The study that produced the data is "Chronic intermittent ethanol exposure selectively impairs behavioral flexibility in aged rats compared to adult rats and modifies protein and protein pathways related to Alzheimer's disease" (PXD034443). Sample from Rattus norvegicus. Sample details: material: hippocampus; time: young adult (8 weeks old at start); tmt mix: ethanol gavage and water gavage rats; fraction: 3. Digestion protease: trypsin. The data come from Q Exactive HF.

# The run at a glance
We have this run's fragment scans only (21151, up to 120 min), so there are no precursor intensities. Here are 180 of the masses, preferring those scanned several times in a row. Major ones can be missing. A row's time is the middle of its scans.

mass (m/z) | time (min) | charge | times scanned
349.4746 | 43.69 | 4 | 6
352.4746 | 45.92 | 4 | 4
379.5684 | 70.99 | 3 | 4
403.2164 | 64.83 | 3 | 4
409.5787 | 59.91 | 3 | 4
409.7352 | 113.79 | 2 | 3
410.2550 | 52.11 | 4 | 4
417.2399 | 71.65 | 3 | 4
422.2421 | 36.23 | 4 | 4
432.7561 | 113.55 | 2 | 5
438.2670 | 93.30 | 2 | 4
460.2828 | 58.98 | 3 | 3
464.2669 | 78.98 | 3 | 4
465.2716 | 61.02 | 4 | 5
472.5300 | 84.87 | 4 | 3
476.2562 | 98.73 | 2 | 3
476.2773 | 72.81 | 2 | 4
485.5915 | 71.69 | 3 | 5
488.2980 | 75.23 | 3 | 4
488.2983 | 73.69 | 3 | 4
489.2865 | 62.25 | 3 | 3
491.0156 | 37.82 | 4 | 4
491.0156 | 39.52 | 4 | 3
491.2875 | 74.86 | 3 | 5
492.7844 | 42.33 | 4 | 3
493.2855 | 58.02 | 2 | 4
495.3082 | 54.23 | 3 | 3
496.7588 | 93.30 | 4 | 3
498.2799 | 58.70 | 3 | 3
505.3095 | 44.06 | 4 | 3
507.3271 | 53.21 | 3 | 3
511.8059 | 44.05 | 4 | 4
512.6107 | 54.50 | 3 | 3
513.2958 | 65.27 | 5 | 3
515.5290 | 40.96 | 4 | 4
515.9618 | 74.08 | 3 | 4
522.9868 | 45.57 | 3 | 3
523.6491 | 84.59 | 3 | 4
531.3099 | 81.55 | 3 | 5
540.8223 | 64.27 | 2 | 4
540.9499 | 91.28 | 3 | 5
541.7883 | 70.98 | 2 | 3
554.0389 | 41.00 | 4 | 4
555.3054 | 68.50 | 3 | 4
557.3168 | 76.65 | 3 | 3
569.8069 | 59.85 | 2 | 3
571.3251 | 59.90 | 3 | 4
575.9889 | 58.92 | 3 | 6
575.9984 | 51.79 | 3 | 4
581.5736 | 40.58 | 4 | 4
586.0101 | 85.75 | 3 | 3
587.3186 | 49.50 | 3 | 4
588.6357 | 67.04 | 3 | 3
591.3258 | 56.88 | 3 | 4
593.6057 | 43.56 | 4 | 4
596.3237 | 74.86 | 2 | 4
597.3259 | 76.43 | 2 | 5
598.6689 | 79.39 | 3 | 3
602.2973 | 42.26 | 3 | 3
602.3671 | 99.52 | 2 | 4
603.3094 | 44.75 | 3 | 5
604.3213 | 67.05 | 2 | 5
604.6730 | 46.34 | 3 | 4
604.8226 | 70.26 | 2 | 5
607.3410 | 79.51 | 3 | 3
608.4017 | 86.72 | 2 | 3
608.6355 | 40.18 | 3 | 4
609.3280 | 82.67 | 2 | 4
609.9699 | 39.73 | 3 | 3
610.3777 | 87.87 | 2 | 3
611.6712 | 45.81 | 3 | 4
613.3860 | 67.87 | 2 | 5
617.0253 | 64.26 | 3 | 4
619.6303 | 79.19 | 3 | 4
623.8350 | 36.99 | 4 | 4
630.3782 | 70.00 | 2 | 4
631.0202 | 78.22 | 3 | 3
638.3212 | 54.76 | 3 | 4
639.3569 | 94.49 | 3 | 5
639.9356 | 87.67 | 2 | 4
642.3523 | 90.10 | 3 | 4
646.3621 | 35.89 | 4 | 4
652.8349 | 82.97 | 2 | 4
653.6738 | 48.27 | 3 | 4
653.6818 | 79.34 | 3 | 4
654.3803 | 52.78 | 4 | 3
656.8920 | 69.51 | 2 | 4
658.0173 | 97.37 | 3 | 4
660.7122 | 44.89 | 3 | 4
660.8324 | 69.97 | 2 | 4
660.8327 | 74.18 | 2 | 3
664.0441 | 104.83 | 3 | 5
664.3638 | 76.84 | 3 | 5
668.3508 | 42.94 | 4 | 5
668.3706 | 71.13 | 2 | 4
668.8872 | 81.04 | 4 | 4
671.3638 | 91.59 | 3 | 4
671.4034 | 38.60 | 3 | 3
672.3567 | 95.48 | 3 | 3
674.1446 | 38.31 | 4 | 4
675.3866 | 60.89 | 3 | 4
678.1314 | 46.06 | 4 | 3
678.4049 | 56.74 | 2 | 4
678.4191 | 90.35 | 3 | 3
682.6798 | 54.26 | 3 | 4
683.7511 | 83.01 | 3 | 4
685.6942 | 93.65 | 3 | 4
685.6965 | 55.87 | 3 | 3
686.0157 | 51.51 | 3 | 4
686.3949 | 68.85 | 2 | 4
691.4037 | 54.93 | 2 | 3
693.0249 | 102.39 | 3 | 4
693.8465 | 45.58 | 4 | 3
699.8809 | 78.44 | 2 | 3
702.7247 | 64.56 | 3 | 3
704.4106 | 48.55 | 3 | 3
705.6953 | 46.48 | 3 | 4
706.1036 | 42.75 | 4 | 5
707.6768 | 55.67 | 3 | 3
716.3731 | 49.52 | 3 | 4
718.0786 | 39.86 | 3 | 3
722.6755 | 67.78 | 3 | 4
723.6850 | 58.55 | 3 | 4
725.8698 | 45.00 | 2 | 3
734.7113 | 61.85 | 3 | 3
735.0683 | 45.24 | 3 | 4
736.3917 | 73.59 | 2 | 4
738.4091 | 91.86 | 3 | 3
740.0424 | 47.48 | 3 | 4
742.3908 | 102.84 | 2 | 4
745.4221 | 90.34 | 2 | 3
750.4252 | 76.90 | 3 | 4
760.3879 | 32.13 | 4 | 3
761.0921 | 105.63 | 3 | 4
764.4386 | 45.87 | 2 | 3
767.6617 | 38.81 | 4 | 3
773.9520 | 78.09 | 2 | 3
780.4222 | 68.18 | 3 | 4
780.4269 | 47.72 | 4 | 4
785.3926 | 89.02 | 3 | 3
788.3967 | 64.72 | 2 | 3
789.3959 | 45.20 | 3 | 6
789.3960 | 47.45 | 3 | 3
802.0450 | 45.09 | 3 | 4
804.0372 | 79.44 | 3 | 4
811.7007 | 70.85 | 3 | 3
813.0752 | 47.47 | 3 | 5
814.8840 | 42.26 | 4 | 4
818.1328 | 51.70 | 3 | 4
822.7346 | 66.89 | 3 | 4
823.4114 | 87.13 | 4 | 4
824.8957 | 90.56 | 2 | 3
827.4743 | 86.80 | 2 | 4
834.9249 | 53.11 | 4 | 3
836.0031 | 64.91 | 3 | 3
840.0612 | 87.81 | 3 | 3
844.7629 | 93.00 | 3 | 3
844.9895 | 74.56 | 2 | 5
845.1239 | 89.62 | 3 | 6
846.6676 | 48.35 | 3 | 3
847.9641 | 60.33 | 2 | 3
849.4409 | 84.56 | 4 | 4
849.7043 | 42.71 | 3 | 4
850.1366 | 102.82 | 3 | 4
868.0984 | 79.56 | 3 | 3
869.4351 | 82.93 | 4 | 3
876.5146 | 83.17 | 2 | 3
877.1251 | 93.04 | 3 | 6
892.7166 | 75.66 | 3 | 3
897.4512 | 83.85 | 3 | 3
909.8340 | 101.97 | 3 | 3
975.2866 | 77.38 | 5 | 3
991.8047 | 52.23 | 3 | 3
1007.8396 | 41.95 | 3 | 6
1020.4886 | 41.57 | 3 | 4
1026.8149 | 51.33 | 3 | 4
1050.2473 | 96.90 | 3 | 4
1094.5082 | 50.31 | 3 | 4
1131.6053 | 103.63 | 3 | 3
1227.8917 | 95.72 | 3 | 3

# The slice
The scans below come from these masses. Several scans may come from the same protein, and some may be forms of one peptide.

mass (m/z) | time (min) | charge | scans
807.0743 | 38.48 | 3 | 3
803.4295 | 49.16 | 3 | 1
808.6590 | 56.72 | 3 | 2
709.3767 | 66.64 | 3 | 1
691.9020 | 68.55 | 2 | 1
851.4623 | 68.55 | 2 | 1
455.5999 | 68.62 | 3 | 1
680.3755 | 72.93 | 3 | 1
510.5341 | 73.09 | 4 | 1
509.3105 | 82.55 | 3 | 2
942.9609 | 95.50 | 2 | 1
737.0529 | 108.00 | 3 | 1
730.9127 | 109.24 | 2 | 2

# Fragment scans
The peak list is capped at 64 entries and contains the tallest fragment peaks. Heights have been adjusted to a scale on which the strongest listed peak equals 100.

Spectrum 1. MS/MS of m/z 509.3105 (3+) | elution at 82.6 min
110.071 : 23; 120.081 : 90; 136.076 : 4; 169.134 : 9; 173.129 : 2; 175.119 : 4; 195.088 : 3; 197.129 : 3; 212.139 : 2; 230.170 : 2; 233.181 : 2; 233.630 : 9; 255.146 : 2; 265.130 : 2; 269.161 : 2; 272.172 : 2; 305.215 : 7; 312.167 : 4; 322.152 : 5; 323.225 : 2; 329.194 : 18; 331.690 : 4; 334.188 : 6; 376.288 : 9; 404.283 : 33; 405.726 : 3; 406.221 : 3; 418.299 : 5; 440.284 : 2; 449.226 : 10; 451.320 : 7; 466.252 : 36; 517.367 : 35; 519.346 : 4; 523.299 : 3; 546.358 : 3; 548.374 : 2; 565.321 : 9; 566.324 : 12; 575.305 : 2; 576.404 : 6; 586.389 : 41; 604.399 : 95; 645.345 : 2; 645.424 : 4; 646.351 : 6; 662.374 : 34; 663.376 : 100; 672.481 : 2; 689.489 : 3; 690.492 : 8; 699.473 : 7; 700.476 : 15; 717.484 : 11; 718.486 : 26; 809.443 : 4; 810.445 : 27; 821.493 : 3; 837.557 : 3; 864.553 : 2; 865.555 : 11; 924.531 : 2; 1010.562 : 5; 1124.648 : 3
Ranking: {"(tmtpro)-VLSIFPVHGPR": 0.99}
Explained peaks: b3 = 604.399; imm F = 120.081; b3-H2O = 586.389; y4 = 466.252; b2 = 517.367; y6 = 662.374; b1 = 404.283; imm H = 110.071; y3 = 329.194; b4 = 717.484; y4-NH3 = 449.226; a1 = 376.288; y5 = 565.321; y4²⁺ = 233.630; int(PV-CO) = 169.134; tag ion = 305.215; b4-H2O = 699.473; int(PVH) = 334.188; a3 = 576.404; y3-NH3 = 312.167; y6²⁺ = 331.690; y7 = 809.443; y1 = 175.119; a4 = 689.489; int(HG) = 195.088; int(PV) = 197.129; y2 = 272.172; b5 = 864.553; y6-NH3 = 645.345; y2-NH3 = 255.146

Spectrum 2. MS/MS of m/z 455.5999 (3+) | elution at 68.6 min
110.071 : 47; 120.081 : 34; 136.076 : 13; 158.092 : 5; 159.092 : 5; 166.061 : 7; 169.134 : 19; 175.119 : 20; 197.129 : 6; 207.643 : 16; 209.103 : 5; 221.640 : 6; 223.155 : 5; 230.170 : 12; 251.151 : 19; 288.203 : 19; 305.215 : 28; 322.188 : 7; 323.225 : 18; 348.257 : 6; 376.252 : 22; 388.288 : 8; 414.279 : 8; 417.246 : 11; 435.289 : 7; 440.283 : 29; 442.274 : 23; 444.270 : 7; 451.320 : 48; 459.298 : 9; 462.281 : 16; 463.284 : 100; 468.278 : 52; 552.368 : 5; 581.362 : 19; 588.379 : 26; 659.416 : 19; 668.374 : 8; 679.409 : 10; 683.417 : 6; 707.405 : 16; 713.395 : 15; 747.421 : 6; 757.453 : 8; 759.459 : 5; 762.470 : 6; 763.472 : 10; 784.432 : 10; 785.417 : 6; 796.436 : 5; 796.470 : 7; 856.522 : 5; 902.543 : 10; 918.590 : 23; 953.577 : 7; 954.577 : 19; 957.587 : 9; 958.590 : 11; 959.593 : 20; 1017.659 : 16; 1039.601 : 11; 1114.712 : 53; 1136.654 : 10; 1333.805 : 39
Ranking: {"(tmtpro)-YIANT(-h2o)VELR": 0.85}
Explained peaks: b1 = 468.278; a1 = 440.283; tag ion = 305.215; y1 = 175.119; b2 = 581.362; y2 = 288.203; y6 = 713.395; imm Y = 136.076; y3 = 417.246; y7 = 784.432; y1-NH3 = 158.092

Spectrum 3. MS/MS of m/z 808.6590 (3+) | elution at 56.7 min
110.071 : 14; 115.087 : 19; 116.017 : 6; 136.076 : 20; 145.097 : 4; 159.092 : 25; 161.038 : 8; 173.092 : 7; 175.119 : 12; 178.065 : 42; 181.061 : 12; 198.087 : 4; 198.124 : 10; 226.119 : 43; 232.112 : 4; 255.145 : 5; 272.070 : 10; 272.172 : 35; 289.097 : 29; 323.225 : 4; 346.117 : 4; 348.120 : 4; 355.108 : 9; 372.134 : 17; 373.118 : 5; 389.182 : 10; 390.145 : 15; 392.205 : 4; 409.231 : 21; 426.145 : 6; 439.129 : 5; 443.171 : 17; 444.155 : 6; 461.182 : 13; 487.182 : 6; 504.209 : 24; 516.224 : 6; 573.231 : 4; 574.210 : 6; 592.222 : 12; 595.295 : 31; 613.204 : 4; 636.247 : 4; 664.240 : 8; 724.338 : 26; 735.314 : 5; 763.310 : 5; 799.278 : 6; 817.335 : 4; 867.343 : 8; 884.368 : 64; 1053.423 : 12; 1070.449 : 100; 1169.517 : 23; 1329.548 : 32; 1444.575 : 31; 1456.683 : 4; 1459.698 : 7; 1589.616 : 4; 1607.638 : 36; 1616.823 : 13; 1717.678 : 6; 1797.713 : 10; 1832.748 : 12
Ranking: {"C(cam)QTAMPQYDC(cam)VWC(cam)EGEHPR": 0.99}
Explained peaks: y8 = 1070.449; y7 = 884.368; int(PQ) = 226.119; y12 = 1607.638; y2 = 272.172; y10 = 1329.548; y11 = 1444.575; y5 = 595.295; b2 = 289.097; y6 = 724.338; imm W = 159.092; int(PQYD) = 504.209; y9 = 1169.517; y3 = 409.231; imm Y = 136.076; b3-H2O = 372.134; b4-H2O = 443.171; b3 = 390.145; imm H = 110.071; b4 = 461.182; y8-NH3 = 1053.423; y1 = 175.119; b5 = 592.222; y14 = 1832.748; b2-NH3 = 272.070; int(PQY) = 389.182; int(PQ-CO) = 198.124; int(PQYDC(cam)) = 664.240; y7-NH3 = 867.343; int(TA) = 173.092; b5-H2O = 574.210; y13-H2O = 1717.678; b4-NH3 = 444.155; y2-NH3 = 255.145; b3-NH3 = 373.118; int(PQYDC(cam)V) = 763.310; int(YDC(cam)) = 439.129; b7 = 817.335; y12-H2O = 1589.616; int(TA-CO) = 145.097; y3-NH3 = 392.205

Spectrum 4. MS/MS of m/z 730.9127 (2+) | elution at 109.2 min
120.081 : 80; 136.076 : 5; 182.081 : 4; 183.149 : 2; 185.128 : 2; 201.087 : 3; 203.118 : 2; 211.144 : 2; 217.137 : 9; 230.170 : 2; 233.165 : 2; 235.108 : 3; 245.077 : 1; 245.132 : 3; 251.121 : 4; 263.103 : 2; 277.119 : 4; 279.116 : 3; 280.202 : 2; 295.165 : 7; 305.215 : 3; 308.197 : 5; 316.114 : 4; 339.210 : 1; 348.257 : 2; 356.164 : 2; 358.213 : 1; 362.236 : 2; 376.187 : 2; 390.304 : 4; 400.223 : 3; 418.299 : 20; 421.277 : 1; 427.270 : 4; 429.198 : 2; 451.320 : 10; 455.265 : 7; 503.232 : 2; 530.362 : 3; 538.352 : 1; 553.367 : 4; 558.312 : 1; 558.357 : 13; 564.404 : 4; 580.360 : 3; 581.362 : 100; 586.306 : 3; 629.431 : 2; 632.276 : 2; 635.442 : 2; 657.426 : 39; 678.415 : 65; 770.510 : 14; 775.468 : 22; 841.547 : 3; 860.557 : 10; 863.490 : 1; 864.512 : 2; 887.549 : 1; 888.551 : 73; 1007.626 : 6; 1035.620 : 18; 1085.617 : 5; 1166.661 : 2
Ranking: {"(tmtpro)-LYPPLFMLY": 0.99}
Explained peaks: b2 = 581.362; imm F = 120.081; b5 = 888.551; b3 = 678.415; b4 = 775.468; b1 = 418.299; b6 = 1035.620; a5 = 860.557; int(ML-CO) = 217.137; y2 = 295.165; int(PPLF) = 455.265; a6 = 1007.626; int(PPL) = 308.197; imm Y = 136.076; a2 = 553.367; int(FM-CO) = 251.121; y1 = 182.081; a1 = 390.304; int(FM) = 279.116; tag ion = 305.215; int(ML) = 245.132; int(PPLFM) = 586.306; int(PL) = 211.144; b7 = 1166.661; int(PL-CO) = 183.149; int(PLF) = 358.213

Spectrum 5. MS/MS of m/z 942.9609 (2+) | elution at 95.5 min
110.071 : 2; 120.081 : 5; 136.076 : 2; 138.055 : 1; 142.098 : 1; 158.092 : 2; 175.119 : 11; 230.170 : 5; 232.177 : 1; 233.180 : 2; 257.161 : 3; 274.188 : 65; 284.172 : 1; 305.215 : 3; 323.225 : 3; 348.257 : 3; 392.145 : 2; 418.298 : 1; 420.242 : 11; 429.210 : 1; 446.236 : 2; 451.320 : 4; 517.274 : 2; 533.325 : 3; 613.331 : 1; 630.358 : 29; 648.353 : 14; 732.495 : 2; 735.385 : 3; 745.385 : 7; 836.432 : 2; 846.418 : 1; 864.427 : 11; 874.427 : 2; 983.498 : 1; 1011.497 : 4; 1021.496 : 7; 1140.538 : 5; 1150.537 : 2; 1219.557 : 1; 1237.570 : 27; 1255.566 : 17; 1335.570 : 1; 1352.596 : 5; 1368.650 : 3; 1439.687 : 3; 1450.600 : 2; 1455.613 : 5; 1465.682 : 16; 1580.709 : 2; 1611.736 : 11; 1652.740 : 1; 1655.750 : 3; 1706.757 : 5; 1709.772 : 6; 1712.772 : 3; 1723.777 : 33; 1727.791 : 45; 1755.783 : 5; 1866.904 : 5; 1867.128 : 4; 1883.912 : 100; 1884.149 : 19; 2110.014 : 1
Ranking: {"(tmtpro)-DLDSEFEDLAGDVR": 0.99}
Explained peaks: y2 = 274.188; y6 = 630.358; y11 = 1237.570; b8 = 1255.566; y13 = 1465.682; b3 = 648.353; b12 = 1611.736; b5 = 864.427; b1 = 420.242; y1 = 175.119; y9 = 1021.496; y7 = 745.385; imm F = 120.081; y12 = 1352.596; b7 = 1140.538; b6 = 1011.497; tag ion = 305.215; b9 = 1368.650; b2 = 533.325; b4 = 735.385; y2-NH3 = 257.161; b10 = 1439.687; y5 = 517.274; y10 = 1150.537; y1-NH3 = 158.092; y4 = 446.236; y8 = 874.427; a5 = 836.432; int(FED) = 392.145; b5-H2O = 846.418; y11-H2O = 1219.557; y4-NH3 = 429.210; a6 = 983.498; y6-NH3 = 613.331; y12-NH3 = 1335.570

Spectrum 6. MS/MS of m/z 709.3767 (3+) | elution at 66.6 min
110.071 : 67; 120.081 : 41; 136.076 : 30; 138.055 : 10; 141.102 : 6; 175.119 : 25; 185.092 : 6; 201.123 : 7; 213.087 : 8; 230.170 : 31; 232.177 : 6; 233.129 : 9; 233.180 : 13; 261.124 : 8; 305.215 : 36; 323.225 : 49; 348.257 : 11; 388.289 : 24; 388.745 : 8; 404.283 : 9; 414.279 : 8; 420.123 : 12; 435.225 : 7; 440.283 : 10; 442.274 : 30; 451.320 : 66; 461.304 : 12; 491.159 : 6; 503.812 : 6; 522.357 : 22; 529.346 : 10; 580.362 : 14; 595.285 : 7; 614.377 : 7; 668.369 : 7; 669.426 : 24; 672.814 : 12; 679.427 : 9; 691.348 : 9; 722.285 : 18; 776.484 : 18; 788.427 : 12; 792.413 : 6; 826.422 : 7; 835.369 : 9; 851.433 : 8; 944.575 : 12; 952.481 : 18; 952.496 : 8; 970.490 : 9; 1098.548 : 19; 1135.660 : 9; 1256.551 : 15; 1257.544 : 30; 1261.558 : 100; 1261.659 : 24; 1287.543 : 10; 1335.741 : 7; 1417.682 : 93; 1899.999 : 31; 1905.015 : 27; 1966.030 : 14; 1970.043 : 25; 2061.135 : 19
Ranking: {"(tmtpro)-HPESNTAGMDIFAK(tmtpro)": 0.99}
Explained peaks: imm H = 110.071; y1 = 451.320; imm F = 120.081; tag ion = 305.215; b1 = 442.274; y3 = 669.426; y2 = 522.357; b8 = 1098.548; b6-H2O = 952.481; b10²⁺ = 672.814; b6 = 970.490; a1 = 414.279; b5-H2O = 851.433; b3 = 668.369; b5²⁺ = 435.225

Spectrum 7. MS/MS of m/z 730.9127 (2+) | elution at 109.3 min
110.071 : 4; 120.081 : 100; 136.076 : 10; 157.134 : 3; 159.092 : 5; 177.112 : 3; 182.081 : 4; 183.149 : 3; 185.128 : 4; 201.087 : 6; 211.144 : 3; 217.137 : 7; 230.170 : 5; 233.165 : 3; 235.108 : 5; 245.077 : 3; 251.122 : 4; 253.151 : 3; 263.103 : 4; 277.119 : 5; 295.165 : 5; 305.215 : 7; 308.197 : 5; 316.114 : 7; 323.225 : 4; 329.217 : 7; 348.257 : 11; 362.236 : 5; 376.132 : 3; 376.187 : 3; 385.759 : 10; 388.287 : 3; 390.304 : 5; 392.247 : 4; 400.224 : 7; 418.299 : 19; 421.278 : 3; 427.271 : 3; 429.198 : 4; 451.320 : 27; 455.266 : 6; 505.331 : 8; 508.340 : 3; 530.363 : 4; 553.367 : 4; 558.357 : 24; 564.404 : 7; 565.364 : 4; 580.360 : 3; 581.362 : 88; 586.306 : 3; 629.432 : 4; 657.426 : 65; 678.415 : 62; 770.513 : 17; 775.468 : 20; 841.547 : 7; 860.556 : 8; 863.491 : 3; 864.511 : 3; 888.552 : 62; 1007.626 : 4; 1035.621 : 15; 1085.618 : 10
The same precursor as scan 4 and at about the same time. The peaks in common include that scan's b1, b2, b3, b4, b5, b6, y1 and y2.
Ranking: {"(tmtpro)-LYPPLFMLY": 0.99}
Explained peaks: imm F = 120.081; b2 = 581.362; b5 = 888.552; b3 = 678.415; b4 = 775.468; b1 = 418.299; b6 = 1035.621; imm Y = 136.076; a5 = 860.556; tag ion = 305.215; int(PPLF) = 455.266; y2 = 295.165; a1 = 390.304; int(PPL) = 308.197; a2 = 553.367; a6 = 1007.626; y1 = 182.081; int(PL-CO) = 183.149; int(PL) = 211.144; int(PPLFM) = 586.306

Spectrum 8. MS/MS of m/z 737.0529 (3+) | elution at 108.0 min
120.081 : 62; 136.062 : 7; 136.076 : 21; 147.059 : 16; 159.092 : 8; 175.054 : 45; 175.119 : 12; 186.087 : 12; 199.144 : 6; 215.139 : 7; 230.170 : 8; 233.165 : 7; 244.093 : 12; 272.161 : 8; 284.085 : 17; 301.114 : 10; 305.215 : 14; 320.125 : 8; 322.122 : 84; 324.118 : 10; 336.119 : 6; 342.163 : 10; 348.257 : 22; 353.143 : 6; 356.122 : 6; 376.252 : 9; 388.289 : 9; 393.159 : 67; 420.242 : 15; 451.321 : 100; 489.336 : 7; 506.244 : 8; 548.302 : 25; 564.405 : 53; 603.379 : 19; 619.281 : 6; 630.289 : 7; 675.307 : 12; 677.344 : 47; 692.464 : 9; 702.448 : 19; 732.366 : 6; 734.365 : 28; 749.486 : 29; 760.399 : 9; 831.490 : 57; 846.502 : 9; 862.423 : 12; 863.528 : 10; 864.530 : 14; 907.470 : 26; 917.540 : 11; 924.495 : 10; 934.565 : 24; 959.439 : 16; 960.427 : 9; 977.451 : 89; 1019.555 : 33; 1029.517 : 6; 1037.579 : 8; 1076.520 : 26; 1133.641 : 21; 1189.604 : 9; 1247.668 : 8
Ranking: {"(tmtpro)-DQEGQDVLLFIDN(-nh3)IFR": 0.70}
Explained peaks: b6 = 977.451; imm F = 120.081; b3 = 677.344; b4 = 734.365; y7 = 907.470; b7 = 1076.520; b2 = 548.302; y9 = 1133.641; b6-H2O = 959.439; b1 = 420.242; tag ion = 305.215; b5 = 862.423; y1 = 175.119; int(GQD) = 301.114; y6 = 760.399; b8 = 1189.604; b6-NH3 = 960.427; y5-NH3 = 630.289

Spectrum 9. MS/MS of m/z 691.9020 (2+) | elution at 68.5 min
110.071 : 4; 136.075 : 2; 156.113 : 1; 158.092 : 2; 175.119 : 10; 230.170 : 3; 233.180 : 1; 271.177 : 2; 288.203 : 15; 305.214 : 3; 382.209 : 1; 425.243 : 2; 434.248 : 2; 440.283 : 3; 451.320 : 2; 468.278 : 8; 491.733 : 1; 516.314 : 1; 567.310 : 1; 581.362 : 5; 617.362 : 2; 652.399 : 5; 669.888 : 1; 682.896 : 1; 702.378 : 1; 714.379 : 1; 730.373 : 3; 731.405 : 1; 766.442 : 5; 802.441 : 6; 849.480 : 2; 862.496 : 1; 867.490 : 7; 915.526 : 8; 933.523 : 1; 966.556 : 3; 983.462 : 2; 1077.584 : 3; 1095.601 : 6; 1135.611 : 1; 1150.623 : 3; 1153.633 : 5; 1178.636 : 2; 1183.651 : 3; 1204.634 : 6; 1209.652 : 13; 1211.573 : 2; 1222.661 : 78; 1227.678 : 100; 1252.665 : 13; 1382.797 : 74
Compared with scan 2, this peptide measures about 18.01 Da heavier. Recurring here: scan 2's b1, b2, y1 and y2. Moved by the same mass: scan 2's y6 to 731.405, y7 to 802.441.
Ranking: {"(tmtpro)-YIANTVELR": 0.99}
Explained peaks: prec = 1382.797; y2 = 288.203; y1 = 175.119; y8 = 915.526; b1 = 468.278; b5 = 867.490; b7 = 1095.601; y7 = 802.441; b4 = 766.442; b2 = 581.362; b3 = 652.399; b7-H2O = 1077.584; b6 = 966.556; a1 = 440.283; tag ion = 305.214; y1-NH3 = 158.092; b5-H2O = 849.480; y2-NH3 = 271.177; y5 = 617.362; imm Y = 136.075; y6-NH3 = 714.379; prec-H2O²⁺ = 682.896; y4 = 516.314; y6 = 731.405

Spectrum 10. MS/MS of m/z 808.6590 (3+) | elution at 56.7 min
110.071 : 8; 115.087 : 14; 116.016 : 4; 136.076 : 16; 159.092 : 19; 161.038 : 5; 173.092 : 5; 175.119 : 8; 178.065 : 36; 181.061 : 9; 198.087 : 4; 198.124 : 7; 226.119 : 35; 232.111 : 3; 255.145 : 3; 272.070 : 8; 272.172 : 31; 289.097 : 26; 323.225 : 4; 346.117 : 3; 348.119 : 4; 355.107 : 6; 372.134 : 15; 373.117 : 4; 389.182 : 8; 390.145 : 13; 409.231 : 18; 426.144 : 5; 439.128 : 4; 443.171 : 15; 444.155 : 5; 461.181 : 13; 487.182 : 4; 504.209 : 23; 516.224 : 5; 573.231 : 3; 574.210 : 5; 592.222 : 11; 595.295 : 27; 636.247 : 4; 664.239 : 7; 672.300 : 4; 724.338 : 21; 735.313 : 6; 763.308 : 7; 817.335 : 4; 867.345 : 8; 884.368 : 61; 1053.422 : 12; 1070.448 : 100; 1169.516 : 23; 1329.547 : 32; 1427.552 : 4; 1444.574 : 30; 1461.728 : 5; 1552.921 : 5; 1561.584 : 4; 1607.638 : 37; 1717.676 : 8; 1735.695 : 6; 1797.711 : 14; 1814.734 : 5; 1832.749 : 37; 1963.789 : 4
Same precursor as scan 3 and at about the same time. The peaks in common include that scan's y6, y7, y8, y9, y10, y11, y12 and y14.
Ranking: {"C(cam)QTAMPQYDC(cam)VWC(cam)EGEHPR": 0.99}
Explained peaks: y8 = 1070.448; y7 = 884.368; y12 = 1607.638; y14 = 1832.749; int(PQ) = 226.119; y10 = 1329.547; y2 = 272.172; y11 = 1444.574; y5 = 595.295; b2 = 289.097; int(PQYD) = 504.209; y9 = 1169.516; y6 = 724.338; imm W = 159.092; y3 = 409.231; imm Y = 136.076; b4-H2O = 443.171; b3-H2O = 372.134; b3 = 390.145; b4 = 461.181; y8-NH3 = 1053.422; b5 = 592.222; y1 = 175.119; int(PQY) = 389.182; b2-NH3 = 272.070; imm H = 110.071; y13-H2O = 1717.676; y7-NH3 = 867.345; int(PQYDC(cam)) = 664.239; int(PQ-CO) = 198.124; int(PQYDC(cam)V) = 763.308; y13 = 1735.695; b5-H2O = 574.210; int(TA) = 173.092; b4-NH3 = 444.155; y14-H2O = 1814.734; b7 = 817.335; b3-NH3 = 373.117; int(YDC(cam)) = 439.128; y15 = 1963.789; y11-NH3 = 1427.552; y2-NH3 = 255.145

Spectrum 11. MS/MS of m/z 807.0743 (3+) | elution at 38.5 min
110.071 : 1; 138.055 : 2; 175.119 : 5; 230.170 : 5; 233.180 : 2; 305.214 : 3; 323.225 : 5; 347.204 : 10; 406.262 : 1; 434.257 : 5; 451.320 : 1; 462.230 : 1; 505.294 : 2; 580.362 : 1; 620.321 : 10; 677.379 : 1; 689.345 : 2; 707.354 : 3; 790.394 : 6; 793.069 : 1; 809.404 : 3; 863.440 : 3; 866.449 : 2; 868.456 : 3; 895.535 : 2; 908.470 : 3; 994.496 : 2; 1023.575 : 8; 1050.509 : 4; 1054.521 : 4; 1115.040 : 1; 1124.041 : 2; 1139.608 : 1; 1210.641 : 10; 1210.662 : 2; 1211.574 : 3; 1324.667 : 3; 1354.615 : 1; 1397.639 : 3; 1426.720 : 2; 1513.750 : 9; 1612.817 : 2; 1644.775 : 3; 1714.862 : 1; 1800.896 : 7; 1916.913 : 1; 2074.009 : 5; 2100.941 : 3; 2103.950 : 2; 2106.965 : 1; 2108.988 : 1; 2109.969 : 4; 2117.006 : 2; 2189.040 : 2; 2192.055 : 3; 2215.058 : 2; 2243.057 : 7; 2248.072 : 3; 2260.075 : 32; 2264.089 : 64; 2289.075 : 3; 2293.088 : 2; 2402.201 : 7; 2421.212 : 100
Ranking: {"(tmtpro)-EADSTVSTDADEK(tmtpro)DTAR": 0.90}
Explained peaks: y3 = 347.204; b3 = 620.321; y6 = 1023.575; b5-H2O = 790.394; b1 = 434.257; y1 = 175.119; y9 = 1324.667; tag ion = 305.214; b4 = 707.354; b7 = 994.496; b2 = 505.294; b4-H2O = 689.345; y4 = 462.230; a1 = 406.262

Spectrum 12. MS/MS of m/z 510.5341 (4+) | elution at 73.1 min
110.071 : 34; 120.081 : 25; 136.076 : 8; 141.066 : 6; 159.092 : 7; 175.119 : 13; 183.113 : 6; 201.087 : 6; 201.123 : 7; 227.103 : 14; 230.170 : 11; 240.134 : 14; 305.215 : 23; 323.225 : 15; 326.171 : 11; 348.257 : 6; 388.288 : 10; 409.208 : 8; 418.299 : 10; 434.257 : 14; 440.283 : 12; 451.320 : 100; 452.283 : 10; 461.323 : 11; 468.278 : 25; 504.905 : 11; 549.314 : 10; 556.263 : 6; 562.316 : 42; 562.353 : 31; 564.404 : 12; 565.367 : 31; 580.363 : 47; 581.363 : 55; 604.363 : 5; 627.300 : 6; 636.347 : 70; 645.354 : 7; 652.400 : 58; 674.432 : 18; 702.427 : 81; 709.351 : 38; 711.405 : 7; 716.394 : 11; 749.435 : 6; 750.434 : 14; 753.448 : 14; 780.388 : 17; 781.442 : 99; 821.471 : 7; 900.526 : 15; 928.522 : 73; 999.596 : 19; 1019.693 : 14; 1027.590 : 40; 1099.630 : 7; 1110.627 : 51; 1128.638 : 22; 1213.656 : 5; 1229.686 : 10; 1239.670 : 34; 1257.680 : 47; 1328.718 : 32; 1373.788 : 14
Ranking: {"(tmtpro)-FLHPEVTEAMEK(tmtpro)": 0.99}
Explained peaks: y1 = 451.320; b3 = 702.427; b5 = 928.522; b7-H2O = 1110.627; y2 = 580.363; b8 = 1257.680; b6 = 1027.590; b8-H2O = 1239.670; imm H = 110.071; b9 = 1328.718; y2-H2O = 562.353; b2 = 565.367; imm F = 120.081; tag ion = 305.215; b7 = 1128.638; a6 = 999.596; a3 = 674.432; a5 = 900.526; int(PE) = 227.103; int(PEV) = 326.171; a8 = 1229.686; b1 = 452.283; int(VT) = 201.123; y3 = 711.405; int(PEVTEA) = 627.300; int(PEVTE) = 556.263; int(VT-H2O) = 183.113; int(EA) = 201.087

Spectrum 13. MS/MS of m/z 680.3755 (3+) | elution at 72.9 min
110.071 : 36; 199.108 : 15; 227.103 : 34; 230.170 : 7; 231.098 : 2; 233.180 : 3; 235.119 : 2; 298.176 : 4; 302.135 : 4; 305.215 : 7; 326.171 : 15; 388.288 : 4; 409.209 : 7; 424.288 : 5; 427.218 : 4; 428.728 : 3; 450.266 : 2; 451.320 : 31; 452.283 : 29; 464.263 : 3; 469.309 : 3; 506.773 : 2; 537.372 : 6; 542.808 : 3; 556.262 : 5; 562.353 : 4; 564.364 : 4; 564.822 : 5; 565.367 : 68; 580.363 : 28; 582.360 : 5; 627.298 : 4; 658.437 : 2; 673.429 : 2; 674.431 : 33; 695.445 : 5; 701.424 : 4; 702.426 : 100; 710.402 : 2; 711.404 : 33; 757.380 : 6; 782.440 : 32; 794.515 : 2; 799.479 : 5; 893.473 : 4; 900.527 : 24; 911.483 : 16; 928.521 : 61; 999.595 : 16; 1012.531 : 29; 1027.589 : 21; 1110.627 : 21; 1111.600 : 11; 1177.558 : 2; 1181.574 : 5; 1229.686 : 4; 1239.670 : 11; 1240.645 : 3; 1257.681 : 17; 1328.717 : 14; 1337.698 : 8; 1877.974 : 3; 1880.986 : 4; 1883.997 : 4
The same neutral mass as scan 12, at another charge and at about the same time. Recurring here: scan 12's b3, b5, b6, b8, b9, y1, y2 and y3.
Ranking: {"(tmtpro)-FLHPEVTEAMEK(tmtpro)": 0.99}
Explained peaks: b3 = 702.426; b2 = 565.367; b5 = 928.521; imm H = 110.071; int(PE) = 227.103; y3 = 711.404; a3 = 674.431; y4 = 782.440; y1 = 451.320; b1 = 452.283; y6 = 1012.531; y2 = 580.363; a5 = 900.527; b6 = 1027.589; b7-H2O = 1110.627; b8 = 1257.681; y5 = 911.483; a6 = 999.595; int(PE-CO) = 199.108; int(PEV) = 326.171; b9 = 1328.717; b8-H2O = 1239.670; y7 = 1111.600; y9 = 1337.698; tag ion = 305.215; a2 = 537.372; b7²⁺ = 564.822; int(PEVTE) = 556.262; b4 = 799.479; a1 = 424.288; y5-H2O = 893.473; int(PEVT) = 427.218; y2-H2O = 562.353; int(PEVTEA) = 627.298; int(TEA) = 302.135; a8 = 1229.686; y8 = 1240.645; int(TE) = 231.098; int(HP) = 235.119; y6²⁺ = 506.773

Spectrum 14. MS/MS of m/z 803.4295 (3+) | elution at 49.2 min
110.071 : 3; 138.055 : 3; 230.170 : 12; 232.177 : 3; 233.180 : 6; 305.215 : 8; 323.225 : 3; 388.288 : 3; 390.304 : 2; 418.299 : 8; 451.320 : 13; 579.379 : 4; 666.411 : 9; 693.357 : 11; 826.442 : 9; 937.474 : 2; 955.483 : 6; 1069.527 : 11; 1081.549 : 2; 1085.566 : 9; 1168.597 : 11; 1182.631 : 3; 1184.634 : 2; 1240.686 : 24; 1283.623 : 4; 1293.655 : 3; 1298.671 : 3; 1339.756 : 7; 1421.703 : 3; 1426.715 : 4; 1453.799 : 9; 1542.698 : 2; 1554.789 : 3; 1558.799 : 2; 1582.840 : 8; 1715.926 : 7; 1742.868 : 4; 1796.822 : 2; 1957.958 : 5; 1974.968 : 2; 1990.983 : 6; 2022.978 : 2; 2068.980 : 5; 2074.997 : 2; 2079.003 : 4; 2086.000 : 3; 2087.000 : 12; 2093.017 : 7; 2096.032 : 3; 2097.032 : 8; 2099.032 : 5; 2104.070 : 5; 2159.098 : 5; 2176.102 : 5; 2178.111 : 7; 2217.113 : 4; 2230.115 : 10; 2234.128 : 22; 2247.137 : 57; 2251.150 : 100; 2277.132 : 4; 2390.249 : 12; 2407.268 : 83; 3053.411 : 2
Ranking: {"(tmtpro)-LC(cam)DK(tmtpro)DVNEC(cam)SQK(tmtpro)": 0.99}
Explained peaks: b5 = 1240.686; y1 = 451.320; b3 = 693.357; y7 = 1168.597; y6 = 1069.527; y3 = 666.411; b7 = 1453.799; y4 = 826.442; b8 = 1582.840; tag ion = 305.215; b1 = 418.299; b6 = 1339.756; y9 = 1715.926; y5 = 955.483; y11 = 1990.983; b11 = 1957.958; y2 = 579.379; b9 = 1742.868; y8 = 1283.623; a1 = 390.304; y5-H2O = 937.474

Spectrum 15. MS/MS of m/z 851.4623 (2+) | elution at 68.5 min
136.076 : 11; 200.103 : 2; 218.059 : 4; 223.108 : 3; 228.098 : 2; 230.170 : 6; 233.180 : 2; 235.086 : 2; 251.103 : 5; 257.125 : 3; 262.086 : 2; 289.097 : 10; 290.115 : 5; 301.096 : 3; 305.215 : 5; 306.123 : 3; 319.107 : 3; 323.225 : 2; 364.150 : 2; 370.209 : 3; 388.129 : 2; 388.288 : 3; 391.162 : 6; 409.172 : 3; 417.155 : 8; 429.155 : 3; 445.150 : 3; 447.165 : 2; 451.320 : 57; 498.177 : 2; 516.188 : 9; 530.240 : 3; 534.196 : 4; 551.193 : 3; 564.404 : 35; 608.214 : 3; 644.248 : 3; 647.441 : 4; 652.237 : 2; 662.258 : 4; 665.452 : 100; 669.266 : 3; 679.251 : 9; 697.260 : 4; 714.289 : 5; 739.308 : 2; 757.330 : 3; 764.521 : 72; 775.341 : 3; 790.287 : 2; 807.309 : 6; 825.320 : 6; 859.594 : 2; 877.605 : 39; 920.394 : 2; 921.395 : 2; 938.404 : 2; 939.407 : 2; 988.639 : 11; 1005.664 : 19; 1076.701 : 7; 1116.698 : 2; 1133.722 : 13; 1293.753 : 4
Ranking: {"YSGTC(cam)GAQLVTLK(tmtpro)": 0.99}
Explained peaks: y3 = 665.452; y4 = 764.521; y1 = 451.320; y5 = 877.605; y2 = 564.404; y6 = 1005.664; y8 = 1133.722; imm Y = 136.076; y6-NH3 = 988.639; int(C(cam)GA) = 289.097; b7-H2O = 679.251; int(C(cam)GAQ) = 417.155; y7 = 1076.701; b8-H2O = 807.309; b8 = 825.320; b4-H2O = 391.162; b2 = 251.103; tag ion = 305.215; b3-H2O = 290.115; b7 = 697.260; y3-H2O = 647.441; int(C(cam)G) = 218.059; y9 = 1293.753; int(GTC(cam)-H2O) = 301.096; int(GTC(cam)) = 319.107; b4 = 409.172; b6-H2O = 608.214; a2 = 223.108; int(GAQ) = 257.125; a7 = 669.266; b5-H2O = 551.193; int(GAQL) = 370.209; y8-NH3 = 1116.698; y5-H2O = 859.594; int(TC(cam)) = 262.086; int(AQ) = 200.103; b9-H2O = 920.394; b9 13C = 939.407; b9 = 938.404

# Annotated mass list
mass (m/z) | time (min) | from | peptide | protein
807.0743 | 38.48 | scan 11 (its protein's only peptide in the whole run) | (tmtpro)-EADSTVSTDADEK(tmtpro)DTAR | Srek1 (rests on one peptide)
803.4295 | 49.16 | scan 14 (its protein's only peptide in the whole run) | (tmtpro)-LC(cam)DK(tmtpro)DVNEC(cam)SQK(tmtpro) | Gas6 (rests on one peptide)
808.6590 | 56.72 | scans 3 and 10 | C(cam)QTAMPQYDC(cam)VWC(cam)EGEHPR | Plxnb1
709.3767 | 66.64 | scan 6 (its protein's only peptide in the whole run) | (tmtpro)-HPESNTAGMDIFAK(tmtpro) | Clic4 (rests on one peptide)
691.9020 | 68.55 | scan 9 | (tmtpro)-YIANTVELR | Rpn2
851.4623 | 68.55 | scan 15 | YSGTC(cam)GAQLVTLK(tmtpro) | Lamp1
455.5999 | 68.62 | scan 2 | (tmtpro)-YIANT(-h2o)VELR | Rpn2
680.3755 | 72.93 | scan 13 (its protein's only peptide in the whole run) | (tmtpro)-FLHPEVTEAMEK(tmtpro) | Ubl4a (rests on one peptide)
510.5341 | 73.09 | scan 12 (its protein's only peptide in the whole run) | (tmtpro)-FLHPEVTEAMEK(tmtpro) | Ubl4a (rests on one peptide)
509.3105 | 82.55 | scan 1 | (tmtpro)-VLSIFPVHGPR | Plxnb1
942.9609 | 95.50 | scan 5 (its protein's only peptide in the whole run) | (tmtpro)-DLDSEFEDLAGDVR | Pdzd8 (rests on one peptide)
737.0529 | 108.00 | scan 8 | (tmtpro)-DQEGQDVLLFIDN(-nh3)IFR (uncertain) | Atp5f1b, if the peptide is right
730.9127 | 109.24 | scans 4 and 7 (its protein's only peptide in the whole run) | (tmtpro)-LYPPLFMLY | Als2 (rests on one peptide)

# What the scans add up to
- Scans 1, 3 and 10: 2 peptides of Plexin-B1 (Plxnb1, D3ZDX5). These scans cover residues 1030-1048 and 1162-1172 of its 2121 residues.